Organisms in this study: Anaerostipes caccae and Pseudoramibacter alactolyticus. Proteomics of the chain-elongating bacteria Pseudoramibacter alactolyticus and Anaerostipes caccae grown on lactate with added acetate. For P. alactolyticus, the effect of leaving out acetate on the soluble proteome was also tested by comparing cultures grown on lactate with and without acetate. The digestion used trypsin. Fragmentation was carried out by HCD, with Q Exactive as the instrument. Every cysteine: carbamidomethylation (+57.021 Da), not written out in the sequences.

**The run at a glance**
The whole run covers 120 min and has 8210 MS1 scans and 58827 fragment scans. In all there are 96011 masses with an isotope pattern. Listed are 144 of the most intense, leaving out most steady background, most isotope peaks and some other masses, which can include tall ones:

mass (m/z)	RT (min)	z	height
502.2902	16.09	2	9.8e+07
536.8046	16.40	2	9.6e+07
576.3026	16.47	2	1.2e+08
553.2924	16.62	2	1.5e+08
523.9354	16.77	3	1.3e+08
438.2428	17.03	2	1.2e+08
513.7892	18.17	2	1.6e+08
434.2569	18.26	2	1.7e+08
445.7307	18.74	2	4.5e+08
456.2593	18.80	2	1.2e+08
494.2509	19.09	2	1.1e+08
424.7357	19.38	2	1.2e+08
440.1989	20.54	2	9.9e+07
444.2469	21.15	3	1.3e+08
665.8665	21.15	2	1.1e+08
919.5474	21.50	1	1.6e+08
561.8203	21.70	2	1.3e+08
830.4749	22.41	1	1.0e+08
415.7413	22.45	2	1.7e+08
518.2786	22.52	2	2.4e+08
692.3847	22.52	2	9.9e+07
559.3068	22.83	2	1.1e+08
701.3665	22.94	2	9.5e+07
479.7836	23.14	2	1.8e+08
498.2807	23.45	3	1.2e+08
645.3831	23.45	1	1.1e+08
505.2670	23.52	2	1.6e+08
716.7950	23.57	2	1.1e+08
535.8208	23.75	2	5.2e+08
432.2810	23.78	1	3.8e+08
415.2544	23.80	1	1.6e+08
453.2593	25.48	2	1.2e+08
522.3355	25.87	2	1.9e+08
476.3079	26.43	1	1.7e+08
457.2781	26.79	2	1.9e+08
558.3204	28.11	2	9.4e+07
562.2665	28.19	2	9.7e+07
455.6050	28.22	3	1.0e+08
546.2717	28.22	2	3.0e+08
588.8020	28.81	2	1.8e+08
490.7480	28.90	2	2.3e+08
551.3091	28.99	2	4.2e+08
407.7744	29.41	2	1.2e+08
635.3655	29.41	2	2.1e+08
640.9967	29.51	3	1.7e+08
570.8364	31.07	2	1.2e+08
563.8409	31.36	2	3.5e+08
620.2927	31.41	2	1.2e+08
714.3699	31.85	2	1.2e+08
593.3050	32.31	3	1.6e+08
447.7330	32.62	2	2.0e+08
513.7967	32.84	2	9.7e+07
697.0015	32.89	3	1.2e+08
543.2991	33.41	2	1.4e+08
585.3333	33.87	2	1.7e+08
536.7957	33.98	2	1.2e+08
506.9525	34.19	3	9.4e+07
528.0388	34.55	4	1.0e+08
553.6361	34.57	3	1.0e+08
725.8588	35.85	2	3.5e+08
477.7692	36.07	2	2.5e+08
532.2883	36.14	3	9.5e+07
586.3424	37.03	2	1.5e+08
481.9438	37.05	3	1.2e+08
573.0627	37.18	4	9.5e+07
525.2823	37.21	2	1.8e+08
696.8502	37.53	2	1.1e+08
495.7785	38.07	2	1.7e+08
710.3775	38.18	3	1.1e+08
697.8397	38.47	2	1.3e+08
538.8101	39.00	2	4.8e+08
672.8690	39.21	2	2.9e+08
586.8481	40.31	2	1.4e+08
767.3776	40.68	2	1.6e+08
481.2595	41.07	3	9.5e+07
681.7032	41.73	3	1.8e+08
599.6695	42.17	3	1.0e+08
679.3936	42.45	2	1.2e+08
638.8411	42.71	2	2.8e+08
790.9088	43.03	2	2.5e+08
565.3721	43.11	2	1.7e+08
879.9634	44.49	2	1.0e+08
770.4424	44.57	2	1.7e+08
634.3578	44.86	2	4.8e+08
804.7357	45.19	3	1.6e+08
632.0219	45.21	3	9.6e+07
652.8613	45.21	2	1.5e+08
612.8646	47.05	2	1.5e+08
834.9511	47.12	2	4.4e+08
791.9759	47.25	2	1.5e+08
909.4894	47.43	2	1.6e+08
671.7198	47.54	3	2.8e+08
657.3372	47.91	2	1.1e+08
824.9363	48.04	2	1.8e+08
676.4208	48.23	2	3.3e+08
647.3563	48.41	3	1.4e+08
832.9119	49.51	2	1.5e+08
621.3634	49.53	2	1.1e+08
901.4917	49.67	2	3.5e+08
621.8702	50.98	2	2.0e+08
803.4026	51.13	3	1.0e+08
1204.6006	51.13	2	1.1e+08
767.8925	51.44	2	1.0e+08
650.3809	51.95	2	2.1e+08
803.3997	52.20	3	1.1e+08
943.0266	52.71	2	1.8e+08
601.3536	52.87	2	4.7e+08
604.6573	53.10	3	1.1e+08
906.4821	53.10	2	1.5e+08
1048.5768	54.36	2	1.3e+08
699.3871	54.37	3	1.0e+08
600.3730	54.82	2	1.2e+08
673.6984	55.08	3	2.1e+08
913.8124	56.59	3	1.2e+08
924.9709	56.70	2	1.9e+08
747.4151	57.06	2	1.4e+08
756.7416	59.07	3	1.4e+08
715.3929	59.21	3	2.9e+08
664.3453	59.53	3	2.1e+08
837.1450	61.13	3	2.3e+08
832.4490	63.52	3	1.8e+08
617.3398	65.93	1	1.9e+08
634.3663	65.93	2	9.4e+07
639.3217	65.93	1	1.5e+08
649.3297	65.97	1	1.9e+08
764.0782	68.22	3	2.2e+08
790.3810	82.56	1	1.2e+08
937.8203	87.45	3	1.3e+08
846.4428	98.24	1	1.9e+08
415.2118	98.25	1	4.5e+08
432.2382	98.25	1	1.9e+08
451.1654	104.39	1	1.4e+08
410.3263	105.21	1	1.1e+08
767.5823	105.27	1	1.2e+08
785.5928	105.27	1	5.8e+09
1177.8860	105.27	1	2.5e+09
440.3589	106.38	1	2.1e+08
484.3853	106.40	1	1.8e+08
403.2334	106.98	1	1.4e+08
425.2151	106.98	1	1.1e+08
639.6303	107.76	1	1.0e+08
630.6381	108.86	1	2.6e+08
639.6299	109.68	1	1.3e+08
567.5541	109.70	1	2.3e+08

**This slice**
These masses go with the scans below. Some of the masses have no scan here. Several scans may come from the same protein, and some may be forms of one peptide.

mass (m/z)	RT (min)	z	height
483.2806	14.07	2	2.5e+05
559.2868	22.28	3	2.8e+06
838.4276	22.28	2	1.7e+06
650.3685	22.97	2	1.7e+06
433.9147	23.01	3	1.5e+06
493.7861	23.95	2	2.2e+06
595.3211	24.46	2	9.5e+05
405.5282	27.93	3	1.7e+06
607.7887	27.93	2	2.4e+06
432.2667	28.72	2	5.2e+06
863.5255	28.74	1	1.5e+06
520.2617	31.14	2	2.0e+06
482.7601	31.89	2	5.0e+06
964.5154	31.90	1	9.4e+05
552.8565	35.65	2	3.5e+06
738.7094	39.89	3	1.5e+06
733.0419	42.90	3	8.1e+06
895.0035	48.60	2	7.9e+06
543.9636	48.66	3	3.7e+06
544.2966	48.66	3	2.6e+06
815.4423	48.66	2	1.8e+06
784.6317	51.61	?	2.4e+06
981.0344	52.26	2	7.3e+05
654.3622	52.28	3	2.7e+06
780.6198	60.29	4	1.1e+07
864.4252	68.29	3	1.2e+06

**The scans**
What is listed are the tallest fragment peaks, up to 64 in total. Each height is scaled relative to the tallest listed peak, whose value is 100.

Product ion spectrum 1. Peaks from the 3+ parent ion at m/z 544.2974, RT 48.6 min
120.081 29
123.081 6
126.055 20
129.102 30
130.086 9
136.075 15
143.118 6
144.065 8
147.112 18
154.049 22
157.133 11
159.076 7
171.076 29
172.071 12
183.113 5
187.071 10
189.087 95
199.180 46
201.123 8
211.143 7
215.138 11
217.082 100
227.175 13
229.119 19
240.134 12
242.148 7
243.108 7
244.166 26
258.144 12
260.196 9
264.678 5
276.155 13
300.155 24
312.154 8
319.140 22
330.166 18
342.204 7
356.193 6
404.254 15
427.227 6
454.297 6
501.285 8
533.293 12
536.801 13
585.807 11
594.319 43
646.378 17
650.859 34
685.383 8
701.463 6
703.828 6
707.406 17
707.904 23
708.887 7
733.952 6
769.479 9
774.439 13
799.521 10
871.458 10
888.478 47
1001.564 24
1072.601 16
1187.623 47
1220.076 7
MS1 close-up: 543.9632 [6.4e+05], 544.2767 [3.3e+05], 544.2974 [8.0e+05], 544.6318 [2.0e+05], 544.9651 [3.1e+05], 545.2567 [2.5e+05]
Peak identities: 217.08 b2, 189.09 a2, 1187.62 y10, 888.48 y7, 199.18 LI-CO internal, 594.32 y10²⁺, 650.86 y11²⁺, 129.10 y1-H2O, 300.16 IDA internal, 1001.56 y8, 707.90 y12²⁺ isotope, 229.12 ID internal, 330.17 b3, 147.11 y1, 646.38 y5, 707.41 y12²⁺, 1072.60 y9, 404.25 y3, 227.18 LI internal, 774.44 y6, 536.80 y9²⁺, 276.16 y2, 533.29 y4, 258.14 y2-H2O, 585.81 y10-NH3²⁺, 187.07 DA internal, 871.46 y7-NH3, 130.09 y1-NH3, 201.12 ID-CO internal, 312.15 b3-H2O, 501.29 y8²⁺, 342.20 LID internal, 159.08 DA-CO internal, 242.15 QL internal, 243.11 NQ internal, 427.23 ALNQ internal, 356.19 LNQ internal
Best candidate: SELIDALNQLEKEK with an M+1 precursor
Est. probability: 99%
Lower-ranked matches: none found
Protein: Transcription termination/antitermination protein NusA (nusA, B0MD27, Anaerostipes caccae)

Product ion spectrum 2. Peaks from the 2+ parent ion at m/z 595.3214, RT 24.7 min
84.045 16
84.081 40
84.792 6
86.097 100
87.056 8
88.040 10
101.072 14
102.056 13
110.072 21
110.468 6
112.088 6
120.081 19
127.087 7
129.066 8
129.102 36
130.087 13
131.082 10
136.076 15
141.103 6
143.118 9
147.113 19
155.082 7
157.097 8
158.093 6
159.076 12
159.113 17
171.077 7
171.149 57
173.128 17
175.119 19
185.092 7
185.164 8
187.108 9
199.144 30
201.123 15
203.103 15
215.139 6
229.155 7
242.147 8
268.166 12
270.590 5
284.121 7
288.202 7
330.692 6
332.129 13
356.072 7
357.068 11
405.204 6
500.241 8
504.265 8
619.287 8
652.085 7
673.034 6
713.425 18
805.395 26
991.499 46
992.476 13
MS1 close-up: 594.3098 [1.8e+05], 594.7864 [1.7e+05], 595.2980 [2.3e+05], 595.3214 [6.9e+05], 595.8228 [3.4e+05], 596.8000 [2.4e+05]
Peak identities: 171.15 a2, 991.50 y9, 84.08 imm. K-NH3, 129.10 y1-H2O, 199.14 b2, 805.40 y7, 147.11 y1, 84.05 imm. E-H2O, 102.06 imm. E, 130.09 y1-NH3, 268.17 b3-H2O, 88.04 imm. D, 619.29 y5, 504.27 y4, 405.20 y3
Best candidate: VVSVSVDVEEK
Est. probability: 99%
Lower-ranked matches: none found
Protein: Transcription termination/antitermination protein NusA (nusA, B0MD27, Anaerostipes caccae)

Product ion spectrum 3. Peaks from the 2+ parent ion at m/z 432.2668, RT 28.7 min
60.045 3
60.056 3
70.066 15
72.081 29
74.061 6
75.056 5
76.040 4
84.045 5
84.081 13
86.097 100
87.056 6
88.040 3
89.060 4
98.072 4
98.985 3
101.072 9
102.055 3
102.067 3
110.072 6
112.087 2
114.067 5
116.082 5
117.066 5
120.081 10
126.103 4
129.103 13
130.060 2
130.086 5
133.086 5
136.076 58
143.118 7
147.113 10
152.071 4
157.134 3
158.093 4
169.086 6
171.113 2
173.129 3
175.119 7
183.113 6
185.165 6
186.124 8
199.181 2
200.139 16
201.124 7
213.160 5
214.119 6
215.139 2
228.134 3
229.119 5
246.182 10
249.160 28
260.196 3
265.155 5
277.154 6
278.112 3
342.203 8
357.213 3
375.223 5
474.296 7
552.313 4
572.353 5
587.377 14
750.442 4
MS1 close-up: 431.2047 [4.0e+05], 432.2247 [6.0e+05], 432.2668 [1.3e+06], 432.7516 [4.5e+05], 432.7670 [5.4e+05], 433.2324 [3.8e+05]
Peak identities: 86.10 imm. L/I, 136.08 imm. Y, 72.08 imm. V, 249.16 a2, 587.38 y5, 84.08 imm. K-NH3, 129.10 y1-H2O, 246.18 y2, 147.11 y1, 342.20 IVE internal, 474.30 y4, 201.12 VE-CO internal, 277.15 b2, 185.17 IV-CO internal, 84.05 imm. E-H2O, 229.12 VE internal, 213.16 IV internal, 375.22 y3, 130.09 y1-NH3, 750.44 y6, 357.21 y3-H2O, 102.06 imm. E
Best candidate: LYIVEVK
Est. probability: 99%
Lower-ranked matches: none found
Protein: Transcription termination/antitermination protein NusA (nusA, B0MD27, Anaerostipes caccae)

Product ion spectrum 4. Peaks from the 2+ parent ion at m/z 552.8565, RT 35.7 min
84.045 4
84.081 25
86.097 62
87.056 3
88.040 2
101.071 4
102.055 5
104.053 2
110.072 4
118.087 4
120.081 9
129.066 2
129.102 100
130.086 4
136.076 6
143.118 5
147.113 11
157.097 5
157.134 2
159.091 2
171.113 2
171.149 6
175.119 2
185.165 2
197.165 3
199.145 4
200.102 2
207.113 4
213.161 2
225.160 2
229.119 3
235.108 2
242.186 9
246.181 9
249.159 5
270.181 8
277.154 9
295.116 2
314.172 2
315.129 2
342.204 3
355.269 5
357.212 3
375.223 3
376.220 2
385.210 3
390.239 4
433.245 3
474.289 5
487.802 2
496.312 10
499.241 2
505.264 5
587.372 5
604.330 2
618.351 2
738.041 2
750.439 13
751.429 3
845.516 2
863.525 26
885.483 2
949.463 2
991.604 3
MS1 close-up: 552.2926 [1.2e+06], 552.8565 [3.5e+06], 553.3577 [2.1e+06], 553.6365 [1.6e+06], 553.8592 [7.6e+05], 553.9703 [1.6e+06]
Relative to scan 3, the neutral mass is about 241.18 Da heavier. Shared peaks include that scan's y1, y2, y3, y4, y5 and y6.
Peak identities: 129.10 y1-H2O, 86.10 imm. L/I, 863.53 y7, 84.08 imm. K-NH3, 750.44 y6, 147.11 y1, 496.31 y8²⁺, 246.18 y2, 242.19 b2, 277.15 LY internal, 136.08 imm. Y, 587.37 y5, 474.29 y4, 505.26 YIVE internal, 102.06 imm. E, 355.27 b3, 249.16 LY-CO internal, 130.09 y1-NH3, 390.24 LYI internal, 84.05 imm. E-H2O, 342.20 IVE internal, 357.21 y3-H2O, 375.22 y3, 229.12 VE internal, 991.60 y8, 185.17 IV-CO internal, 225.16 b2-NH3, 487.80 y8-NH3²⁺, 845.52 y7-H2O, 376.22 YIV internal, 213.16 IV internal
Best candidate: IKLYIVEVK
Est. probability: 99%
Lower-ranked matches: none found
Protein: Transcription termination/antitermination protein NusA (nusA, B0MD27, Anaerostipes caccae)

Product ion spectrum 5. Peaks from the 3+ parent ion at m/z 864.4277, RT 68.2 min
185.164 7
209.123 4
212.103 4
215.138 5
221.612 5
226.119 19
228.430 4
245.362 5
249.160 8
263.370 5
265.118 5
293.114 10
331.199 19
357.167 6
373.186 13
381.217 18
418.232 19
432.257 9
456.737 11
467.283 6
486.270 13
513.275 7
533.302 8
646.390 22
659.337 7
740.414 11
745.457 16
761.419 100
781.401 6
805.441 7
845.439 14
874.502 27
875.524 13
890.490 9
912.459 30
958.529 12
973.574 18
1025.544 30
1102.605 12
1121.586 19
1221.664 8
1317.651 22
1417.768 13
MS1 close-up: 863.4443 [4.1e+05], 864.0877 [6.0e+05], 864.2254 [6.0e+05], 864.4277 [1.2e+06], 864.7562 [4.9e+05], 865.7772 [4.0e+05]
Peak identities: 1121.59 y10, 331.20 y3, 418.23 y4, 845.44 y8, 958.53 y9
Best candidate: IDIINWNEDPCVYIENALSPSK with an M+1 precursor
Est. probability: 55%
Lower-ranked matches: none found
Protein: Transcription termination/antitermination protein NusA (nusA, B0MD27, Anaerostipes caccae), if the peptide is right

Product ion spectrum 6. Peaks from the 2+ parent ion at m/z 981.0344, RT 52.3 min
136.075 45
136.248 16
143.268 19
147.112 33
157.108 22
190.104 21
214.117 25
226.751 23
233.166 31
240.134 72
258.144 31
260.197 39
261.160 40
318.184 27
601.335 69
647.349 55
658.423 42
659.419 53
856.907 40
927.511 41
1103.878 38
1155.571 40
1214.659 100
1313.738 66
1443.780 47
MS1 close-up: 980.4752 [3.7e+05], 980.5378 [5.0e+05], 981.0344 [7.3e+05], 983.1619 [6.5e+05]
Peak identities: 1214.66 y11, 1313.74 y12, 647.35 b5, 658.42 y6, 261.16 b2, 260.20 y2, 147.11 y1, 233.17 a2
Best candidate: LFEKEVAEIQDGIVEIK with an M+1 precursor
Est. probability: 85%
Lower-ranked matches: none found
Protein: Transcription termination/antitermination protein NusA (nusA, B0MD27, Anaerostipes caccae)

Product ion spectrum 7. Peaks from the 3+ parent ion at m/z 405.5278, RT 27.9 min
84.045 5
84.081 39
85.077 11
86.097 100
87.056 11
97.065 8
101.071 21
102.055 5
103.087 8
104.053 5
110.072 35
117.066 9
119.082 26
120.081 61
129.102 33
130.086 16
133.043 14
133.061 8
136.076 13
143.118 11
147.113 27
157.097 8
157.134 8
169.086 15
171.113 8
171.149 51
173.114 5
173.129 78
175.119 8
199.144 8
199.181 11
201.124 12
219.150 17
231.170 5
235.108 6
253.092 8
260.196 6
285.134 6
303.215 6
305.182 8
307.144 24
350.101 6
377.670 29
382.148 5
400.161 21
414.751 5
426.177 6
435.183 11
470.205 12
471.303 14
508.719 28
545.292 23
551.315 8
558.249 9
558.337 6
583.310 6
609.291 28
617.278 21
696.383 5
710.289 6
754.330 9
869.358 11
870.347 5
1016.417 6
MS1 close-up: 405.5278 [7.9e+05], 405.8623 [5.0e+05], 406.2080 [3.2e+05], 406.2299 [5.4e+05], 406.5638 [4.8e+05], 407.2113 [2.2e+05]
Peak identities: 120.08 imm. F, 171.15 a2, 84.08 imm. K-NH3, 110.07 imm. H, 129.10 y1-H2O, 377.67 y5²⁺, 508.72 y7²⁺, 147.11 y1, 307.14 y2, 400.16 FDH internal, 617.28 y4, 130.09 y1-NH3, 133.04 imm. C(cam), 136.08 imm. Y, 470.21 y3, 435.18 y6²⁺, 869.36 y6, 558.25 y8²⁺, 754.33 y5, 199.14 b2, 1016.42 y7, 426.18 y6-H2O²⁺
Best candidate: VVFDHFYCK
Est. probability: 99%
Lower-ranked matches: none found
Protein: Transcription termination/antitermination protein NusA (nusA, B0MD27, Anaerostipes caccae)

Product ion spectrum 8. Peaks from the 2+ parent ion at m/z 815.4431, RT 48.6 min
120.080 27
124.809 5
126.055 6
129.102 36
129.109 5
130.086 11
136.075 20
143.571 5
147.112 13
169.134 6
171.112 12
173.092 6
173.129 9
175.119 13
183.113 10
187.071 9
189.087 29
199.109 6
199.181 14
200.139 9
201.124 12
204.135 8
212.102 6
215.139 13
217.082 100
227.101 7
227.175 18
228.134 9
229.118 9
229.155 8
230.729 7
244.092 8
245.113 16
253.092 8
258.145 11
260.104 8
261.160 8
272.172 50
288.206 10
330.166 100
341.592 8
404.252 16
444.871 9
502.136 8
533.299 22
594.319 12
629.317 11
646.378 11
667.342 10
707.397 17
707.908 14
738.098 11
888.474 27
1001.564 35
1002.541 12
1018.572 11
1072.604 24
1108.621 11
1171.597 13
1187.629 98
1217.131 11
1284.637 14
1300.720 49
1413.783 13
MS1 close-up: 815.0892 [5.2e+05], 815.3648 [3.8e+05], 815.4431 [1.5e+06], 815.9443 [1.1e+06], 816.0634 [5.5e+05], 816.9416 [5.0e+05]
Peak identities: 330.17 b3, 217.08 b2, 1187.63 y10, 1300.72 y11, 129.10 y1-H2O, 1001.56 y8, 189.09 a2, 888.47 y7, 1072.60 y9, 533.30 y4, 227.18 LI internal, 707.40 y12²⁺, 404.25 y3, 199.18 LI-CO internal, 147.11 y1, 1413.78 y12, 594.32 y10²⁺, 201.12 ID-CO internal, 646.38 y5, 130.09 y1-NH3, 258.15 y2-H2O, 629.32 b6, 200.14 LN-CO internal, 187.07 DA internal, 228.13 LN internal, 229.12 ID internal
Best candidate: SELIDALNQLEKEK
Est. probability: 99%
Lower-ranked matches: none found
Protein: Transcription termination/antitermination protein NusA (nusA, B0MD27, Anaerostipes caccae)

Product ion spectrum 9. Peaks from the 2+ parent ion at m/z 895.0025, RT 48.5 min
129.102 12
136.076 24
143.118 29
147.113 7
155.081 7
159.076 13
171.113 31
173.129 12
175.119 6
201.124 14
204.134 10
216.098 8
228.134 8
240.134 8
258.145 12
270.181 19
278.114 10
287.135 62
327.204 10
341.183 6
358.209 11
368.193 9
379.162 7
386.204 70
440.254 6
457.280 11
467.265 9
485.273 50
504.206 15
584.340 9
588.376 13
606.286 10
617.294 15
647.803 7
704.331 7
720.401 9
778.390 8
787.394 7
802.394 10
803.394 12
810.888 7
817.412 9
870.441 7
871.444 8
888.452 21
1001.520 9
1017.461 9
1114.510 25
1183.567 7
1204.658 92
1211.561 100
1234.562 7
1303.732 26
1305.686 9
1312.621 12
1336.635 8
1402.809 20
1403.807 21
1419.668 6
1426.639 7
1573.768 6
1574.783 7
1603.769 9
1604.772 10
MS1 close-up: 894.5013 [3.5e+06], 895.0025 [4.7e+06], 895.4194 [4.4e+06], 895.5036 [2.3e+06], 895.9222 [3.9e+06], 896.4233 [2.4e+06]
Peak identities: 1204.66 y11, 386.20 b4, 287.14 b3, 485.27 b5, 1303.73 y12, 136.08 imm. Y, 1403.81 y13 isotope, 1402.81 y13, 504.21 PDYQ internal, 617.29 PDYQL internal, 588.38 y6, 159.08 b2, 129.10 y1-H2O, 457.28 a5, 358.21 a4, 327.20 QVV internal, 204.13 y2, 467.27 b5-H2O, 368.19 b4-H2O, 584.34 b6, 147.11 y1
Best candidate: SAQVVVPDYQLSLAIGK with an M+1 precursor
Est. probability: 99%
Lower-ranked matches: none found
Protein: Transcription termination/antitermination protein NusA (nusA, B0MD27, Anaerostipes caccae)

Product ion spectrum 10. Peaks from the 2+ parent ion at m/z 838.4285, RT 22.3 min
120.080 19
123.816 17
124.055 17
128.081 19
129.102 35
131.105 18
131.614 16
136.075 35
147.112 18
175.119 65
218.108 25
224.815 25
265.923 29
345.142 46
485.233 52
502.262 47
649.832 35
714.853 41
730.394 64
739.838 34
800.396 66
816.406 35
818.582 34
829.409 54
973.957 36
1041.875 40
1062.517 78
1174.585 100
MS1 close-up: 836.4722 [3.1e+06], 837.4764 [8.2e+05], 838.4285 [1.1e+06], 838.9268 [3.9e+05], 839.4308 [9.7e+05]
Peak identities: 1174.59 b10, 1062.52 y9, 800.40 b7, 175.12 y1, 730.39 y12²⁺, 829.41 p-H2O²⁺, 485.23 y4-NH3, 502.26 y4, 345.14 b3, 120.08 imm. F
Best candidate: SEQIRGEVFQPTER
Est. probability: 90%
Lower-ranked matches: none found
Protein: Transcription termination/antitermination protein NusA (nusA, B0MD27, Anaerostipes caccae)

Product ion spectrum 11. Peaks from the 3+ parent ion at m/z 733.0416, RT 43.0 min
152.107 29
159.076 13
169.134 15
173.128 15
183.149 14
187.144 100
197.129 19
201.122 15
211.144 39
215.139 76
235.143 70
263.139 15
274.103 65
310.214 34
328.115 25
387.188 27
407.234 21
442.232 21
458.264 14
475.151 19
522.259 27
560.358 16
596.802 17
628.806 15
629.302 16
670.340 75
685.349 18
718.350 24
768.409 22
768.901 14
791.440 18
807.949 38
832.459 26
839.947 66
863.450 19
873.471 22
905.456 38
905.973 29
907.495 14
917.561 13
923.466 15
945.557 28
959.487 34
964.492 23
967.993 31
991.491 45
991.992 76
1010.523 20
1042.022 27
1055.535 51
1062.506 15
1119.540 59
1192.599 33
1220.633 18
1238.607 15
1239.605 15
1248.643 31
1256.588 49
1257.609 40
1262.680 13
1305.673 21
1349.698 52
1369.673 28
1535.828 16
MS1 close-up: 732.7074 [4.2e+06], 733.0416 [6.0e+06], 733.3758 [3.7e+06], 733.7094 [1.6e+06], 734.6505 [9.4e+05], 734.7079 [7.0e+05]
Peak identities: 187.14 a2, 215.14 b2, 991.99 y19²⁺ isotope, 670.34 y6-CH4SO, 839.95 y16²⁺, 274.10 TGD internal, 1119.54 y11, 1349.70 b14, 1055.54 y11-CH4SO, 1256.59 y12, 991.49 y19²⁺, 807.95 y16-CH4SO²⁺, 905.46 y17²⁺, 310.21 PLV internal, 959.49 y19-CH4SO²⁺, 1192.60 y12-CH4SO, 1369.67 y13, 1042.02 y20²⁺, 522.26 y4, 387.19 b4, 328.12 PDD internal, 873.47 y17-CH4SO²⁺, 407.23 y3, 197.13 b2-H2O, 475.15 PDDM[+15.9949] internal, 685.35 y13²⁺, 596.80 y12-CH4SO²⁺, 560.36 PLVLH internal, 1239.61 y12-H2O isotope, 1062.51 y10, 1238.61 y12-H2O, 628.81 y12²⁺, 458.26 y4-CH4SO
Best candidate: LTGDMPLVLHGGTGIPDDM[+15.9949]IK with an M+1 precursor
Est. probability: 90%
Lower-ranked matches: none found
Protein: Fructose-1,6-bisphosphate aldolase, class II (fba, B0MEJ1, Anaerostipes caccae)

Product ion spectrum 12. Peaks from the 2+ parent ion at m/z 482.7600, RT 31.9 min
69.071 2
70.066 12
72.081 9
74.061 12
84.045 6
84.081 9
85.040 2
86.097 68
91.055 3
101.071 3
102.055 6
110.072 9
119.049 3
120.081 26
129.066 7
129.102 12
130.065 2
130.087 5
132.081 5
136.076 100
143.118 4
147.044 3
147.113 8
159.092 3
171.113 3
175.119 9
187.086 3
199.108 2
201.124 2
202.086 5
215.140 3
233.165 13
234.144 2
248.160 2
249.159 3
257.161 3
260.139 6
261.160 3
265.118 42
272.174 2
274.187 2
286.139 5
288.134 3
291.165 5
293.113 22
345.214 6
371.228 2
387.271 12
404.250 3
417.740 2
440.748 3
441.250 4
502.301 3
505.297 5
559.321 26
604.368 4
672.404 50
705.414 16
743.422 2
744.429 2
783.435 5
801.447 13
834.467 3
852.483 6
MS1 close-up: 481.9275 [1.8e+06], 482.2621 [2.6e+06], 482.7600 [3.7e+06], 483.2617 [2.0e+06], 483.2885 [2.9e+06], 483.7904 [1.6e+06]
Peak identities: 136.08 imm. Y, 86.10 imm. L/I, 672.40 y6, 265.12 a2, 559.32 y5, 293.11 b2, 801.45 y7, 387.27 y3, 72.08 imm. V, 175.12 y1, 102.06 imm. E, 84.05 imm. E-H2O, 286.14 LGD internal, 783.44 y7-H2O, 143.12 LG-CO internal, 502.30 y4, 257.16 y2-NH3, 171.11 LG internal, 274.19 y2
Best candidate: YELGDIVR
Est. probability: 99%
Lower-ranked matches: none found
Protein: Transcription termination/antitermination protein NusA (nusA, B0MD27, Anaerostipes caccae)
Likely interfering peptide: IFTVTLGSK (2+, m/z 483.29): 147.11 y1, 234.14 y2, 261.16 b2, 291.17 y3, 404.25 y4, 505.30 y5, 604.37 y6, 705.41 y7, 852.48 y8

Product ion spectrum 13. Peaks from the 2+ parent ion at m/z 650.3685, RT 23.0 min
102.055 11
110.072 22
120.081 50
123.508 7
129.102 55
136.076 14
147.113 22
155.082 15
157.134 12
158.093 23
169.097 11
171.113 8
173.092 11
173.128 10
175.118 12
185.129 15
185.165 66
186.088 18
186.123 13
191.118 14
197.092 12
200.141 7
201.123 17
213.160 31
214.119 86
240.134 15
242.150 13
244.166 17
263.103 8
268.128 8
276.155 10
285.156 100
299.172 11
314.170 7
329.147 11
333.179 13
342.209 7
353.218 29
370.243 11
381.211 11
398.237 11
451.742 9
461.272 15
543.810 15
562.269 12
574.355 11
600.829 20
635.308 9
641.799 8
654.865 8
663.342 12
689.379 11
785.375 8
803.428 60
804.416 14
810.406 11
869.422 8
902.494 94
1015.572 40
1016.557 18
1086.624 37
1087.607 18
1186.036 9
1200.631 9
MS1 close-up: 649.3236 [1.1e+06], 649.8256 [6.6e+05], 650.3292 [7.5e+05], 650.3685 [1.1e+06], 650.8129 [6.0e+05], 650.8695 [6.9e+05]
Peak identities: 285.16 b3, 902.49 y8, 214.12 b2, 185.17 IV-CO internal, 803.43 y7, 129.10 y1-H2O, 1015.57 y9, 1086.62 y10, 213.16 IV internal, 158.09 NA-CO internal, 147.11 y1, 600.83 y11²⁺, 186.09 NA internal, 461.27 y4, 543.81 y10²⁺, 185.13 AI internal, 333.18 y3, 186.12 a2, 197.09 b2-NH3, 157.13 AI-CO internal, 574.36 y5, 381.21 b4-NH3, 299.17 NAI internal, 689.38 y6, 102.06 imm. E, 398.24 b4, 329.15 VND internal, 370.24 a4, 276.16 y2, 451.74 y8²⁺, 268.13 b3-NH3
Best candidate: VNAIVNDLKGEK
Est. probability: 99%
Lower-ranked matches: none found
Protein: Transcription termination/antitermination protein NusA (nusA, B0MD27, Anaerostipes caccae)

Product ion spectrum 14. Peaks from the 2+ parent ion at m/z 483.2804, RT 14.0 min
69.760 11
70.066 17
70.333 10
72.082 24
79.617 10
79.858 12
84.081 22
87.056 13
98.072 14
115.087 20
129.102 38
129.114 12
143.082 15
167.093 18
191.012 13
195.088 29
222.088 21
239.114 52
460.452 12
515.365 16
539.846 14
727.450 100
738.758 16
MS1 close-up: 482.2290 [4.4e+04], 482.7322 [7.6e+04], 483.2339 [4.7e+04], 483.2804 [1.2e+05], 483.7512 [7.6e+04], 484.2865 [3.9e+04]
Peak identities: 727.45 y6, 239.11 b2, 72.08 imm. V, 84.08 imm. K-NH3, 70.07 imm. P, 515.37 y4, 129.11 imm. R
Best candidate: THPDLVKR
Est. probability: 90%
Lower-ranked matches: none found
Protein: Transcription termination/antitermination protein NusA (nusA, B0MD27, Anaerostipes caccae)

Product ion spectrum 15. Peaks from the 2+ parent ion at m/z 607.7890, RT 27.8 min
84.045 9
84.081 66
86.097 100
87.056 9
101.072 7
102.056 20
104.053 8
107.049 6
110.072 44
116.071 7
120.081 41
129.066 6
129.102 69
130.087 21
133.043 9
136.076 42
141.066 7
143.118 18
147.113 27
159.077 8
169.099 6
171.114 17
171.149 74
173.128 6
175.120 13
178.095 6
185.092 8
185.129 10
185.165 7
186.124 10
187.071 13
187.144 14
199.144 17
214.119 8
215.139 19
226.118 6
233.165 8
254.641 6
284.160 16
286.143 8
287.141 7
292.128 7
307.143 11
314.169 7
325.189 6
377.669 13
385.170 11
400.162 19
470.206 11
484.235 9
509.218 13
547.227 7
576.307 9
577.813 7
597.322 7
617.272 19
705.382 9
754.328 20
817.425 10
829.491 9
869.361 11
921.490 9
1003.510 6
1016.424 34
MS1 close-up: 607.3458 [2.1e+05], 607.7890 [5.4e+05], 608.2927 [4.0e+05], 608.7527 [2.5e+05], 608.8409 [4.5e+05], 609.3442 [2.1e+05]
The same neutral mass as scan 7, in a different charge state and at about the same time. Shared peaks include that scan's y1, y2, y3, y4, y5, y5²⁺, y6 and y7.
Peak identities: 171.15 a2, 129.10 y1-H2O, 84.08 imm. K-NH3, 110.07 imm. H, 136.08 imm. Y, 120.08 imm. F, 1016.42 y7, 147.11 y1, 130.09 y1-NH3, 754.33 y5, 617.27 y4, 400.16 FDH internal, 199.14 b2, 377.67 y5²⁺, 307.14 y2, 470.21 y3, 869.36 y6, 133.04 imm. C(cam), 547.23 FDHF internal
Best candidate: VVFDHFYCK
Est. probability: 99%
Lower-ranked matches: none found
Protein: Transcription termination/antitermination protein NusA (nusA, B0MD27, Anaerostipes caccae)

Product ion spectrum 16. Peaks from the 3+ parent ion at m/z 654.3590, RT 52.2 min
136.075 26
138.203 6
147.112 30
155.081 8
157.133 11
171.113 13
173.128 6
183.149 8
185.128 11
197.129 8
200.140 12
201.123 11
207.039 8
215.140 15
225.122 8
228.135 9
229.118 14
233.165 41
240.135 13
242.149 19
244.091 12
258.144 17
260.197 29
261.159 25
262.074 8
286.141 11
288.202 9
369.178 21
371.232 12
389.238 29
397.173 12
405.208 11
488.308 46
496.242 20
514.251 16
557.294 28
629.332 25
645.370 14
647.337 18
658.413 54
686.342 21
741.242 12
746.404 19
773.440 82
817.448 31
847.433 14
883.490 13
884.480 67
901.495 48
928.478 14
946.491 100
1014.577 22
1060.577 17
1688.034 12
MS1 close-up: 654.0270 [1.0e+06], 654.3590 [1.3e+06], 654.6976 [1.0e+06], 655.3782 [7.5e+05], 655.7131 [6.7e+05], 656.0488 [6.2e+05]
Peak identities: 946.49 b8, 773.44 y7, 884.48 y8-NH3, 658.41 y6, 901.50 y8, 488.31 y4, 233.17 a2, 817.45 b7, 147.11 y1, 389.24 y3, 260.20 y2, 629.33 b5-H2O, 261.16 b2, 1014.58 y9, 242.15 IQ internal, 746.40 b6, 647.34 b5, 258.14 EK internal, 928.48 b8-H2O, 229.12 EV internal, 171.11 VA internal, 240.14 EK-H2O internal, 883.49 y8-H2O, 371.23 y3-H2O, 244.09 QD internal, 286.14 DGI internal, 201.12 EV-CO internal
Best candidate: LFEKEVAEIQDGIVEIK with an M+1 precursor
Est. probability: 99%
Lower-ranked matches: none found
Protein: Transcription termination/antitermination protein NusA (nusA, B0MD27, Anaerostipes caccae)

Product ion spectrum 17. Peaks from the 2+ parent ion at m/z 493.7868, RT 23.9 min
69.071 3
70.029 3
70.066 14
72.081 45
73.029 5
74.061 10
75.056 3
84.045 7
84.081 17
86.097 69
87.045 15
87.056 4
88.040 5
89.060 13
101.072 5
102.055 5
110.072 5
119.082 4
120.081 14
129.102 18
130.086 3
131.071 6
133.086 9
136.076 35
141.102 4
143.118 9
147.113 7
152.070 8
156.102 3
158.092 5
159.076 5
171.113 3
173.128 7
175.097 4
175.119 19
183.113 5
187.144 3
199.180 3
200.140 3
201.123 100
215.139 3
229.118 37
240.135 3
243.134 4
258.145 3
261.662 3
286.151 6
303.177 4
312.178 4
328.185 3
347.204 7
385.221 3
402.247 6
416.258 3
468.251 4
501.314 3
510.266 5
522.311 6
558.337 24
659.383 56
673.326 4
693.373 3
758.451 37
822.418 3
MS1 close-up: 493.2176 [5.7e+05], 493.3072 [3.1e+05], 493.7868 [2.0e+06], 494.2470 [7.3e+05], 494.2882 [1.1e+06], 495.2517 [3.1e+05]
Peak identities: 201.12 a2, 86.10 imm. L/I, 659.38 y6, 72.08 imm. V, 758.45 y7, 229.12 b2, 558.34 y5, 175.12 y1, 74.06 imm. T, 84.05 imm. Q-NH3, 286.15 y2-NH3, 402.25 y3, 159.08 TG internal, 158.09 y1-NH3, 88.04 a1, 101.07 imm. Q, 303.18 y2, 258.15 VTG internal, 328.19 b3, 501.31 y4, 385.22 y3-NH3, 240.14 VTG-H2O internal
Best candidate: DIVTGVVQR
Est. probability: 99%
Lower-ranked matches: none found
Protein: Transcription termination/antitermination protein NusA (nusA, B0MD27, Anaerostipes caccae)

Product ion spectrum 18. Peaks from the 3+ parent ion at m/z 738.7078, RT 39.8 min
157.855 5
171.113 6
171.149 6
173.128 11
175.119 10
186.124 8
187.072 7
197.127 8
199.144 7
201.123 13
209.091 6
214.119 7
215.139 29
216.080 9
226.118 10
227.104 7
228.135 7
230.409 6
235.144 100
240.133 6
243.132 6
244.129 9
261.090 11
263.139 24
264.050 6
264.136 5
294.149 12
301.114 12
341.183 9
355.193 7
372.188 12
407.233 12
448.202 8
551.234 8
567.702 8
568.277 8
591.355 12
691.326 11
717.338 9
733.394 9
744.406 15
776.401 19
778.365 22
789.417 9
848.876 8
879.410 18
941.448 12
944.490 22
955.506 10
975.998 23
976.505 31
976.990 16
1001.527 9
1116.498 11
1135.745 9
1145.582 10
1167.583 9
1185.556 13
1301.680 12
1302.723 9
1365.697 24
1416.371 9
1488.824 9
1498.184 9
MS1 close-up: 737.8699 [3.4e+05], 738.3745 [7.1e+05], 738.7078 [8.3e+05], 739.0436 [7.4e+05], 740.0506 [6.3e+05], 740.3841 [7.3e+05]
Peak identities: 235.14 a2, 976.51 y18²⁺ isotope, 263.14 b2, 1365.70 y12, 976.00 y18²⁺, 776.40 y14²⁺, 744.41 y14-CH4SO²⁺, 294.15 y2, 407.23 y3, 301.11 GEN internal, 591.36 y5, 789.42 y7-H2O
Best candidate: YVGENVSVSLDDKTDALLM[+15.9949]K with an M+1 precursor
Est. probability: 90%
Lower-ranked matches: none found
Protein: Transcription termination/antitermination protein NusA (nusA, B0MD27, Anaerostipes caccae)

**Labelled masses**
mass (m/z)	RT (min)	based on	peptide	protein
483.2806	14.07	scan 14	THPDLVKR	nusA
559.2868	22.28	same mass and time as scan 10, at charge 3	SEQIRGEVFQPTER	nusA
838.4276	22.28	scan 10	SEQIRGEVFQPTER	nusA
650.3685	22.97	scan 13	VNAIVNDLKGEK	nusA
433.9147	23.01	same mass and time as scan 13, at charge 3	VNAIVNDLKGEK	nusA
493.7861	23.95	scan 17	DIVTGVVQR	nusA
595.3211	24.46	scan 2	VVSVSVDVEEK	nusA
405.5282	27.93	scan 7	VVFDHFYCK	nusA
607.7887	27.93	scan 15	VVFDHFYCK	nusA
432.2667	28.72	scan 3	LYIVEVK	nusA
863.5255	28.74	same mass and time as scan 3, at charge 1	LYIVEVK	nusA
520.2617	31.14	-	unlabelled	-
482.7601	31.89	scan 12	YELGDIVR	nusA
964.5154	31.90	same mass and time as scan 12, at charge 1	YELGDIVR	nusA
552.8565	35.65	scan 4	IKLYIVEVK	nusA
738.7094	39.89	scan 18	YVGENVSVSLDDKTDALLM[+15.9949]K with an M+1 precursor	nusA
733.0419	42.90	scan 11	LTGDMPLVLHGGTGIPDDM[+15.9949]IK with an M+1 precursor	fba
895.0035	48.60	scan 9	SAQVVVPDYQLSLAIGK with an M+1 precursor	nusA
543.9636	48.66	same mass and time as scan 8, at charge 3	SELIDALNQLEKEK	nusA
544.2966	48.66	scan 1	SELIDALNQLEKEK with an M+1 precursor	nusA
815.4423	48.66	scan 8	SELIDALNQLEKEK	nusA
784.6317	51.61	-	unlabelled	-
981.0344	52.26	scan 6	LFEKEVAEIQDGIVEIK with an M+1 precursor	nusA
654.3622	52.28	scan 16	LFEKEVAEIQDGIVEIK with an M+1 precursor	nusA
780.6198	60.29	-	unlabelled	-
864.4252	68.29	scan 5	IDIINWNEDPCVYIENALSPSK with an M+1 precursor (uncertain)	nusA, if the peptide is right

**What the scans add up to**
- Scans 1, 2, 3, 4, 6, 7, 8, 9, 10, 12, 13, 14, 15, 16, 17 and 18: 13 peptides of Transcription termination/antitermination protein NusA (nusA, B0MD27, Anaerostipes caccae). These scans cover residues 2-15, 90-97, 128-136, 139-190, 203-227, 262-273 and 296-323 of its 391 residues. Scan 5 may belong here too.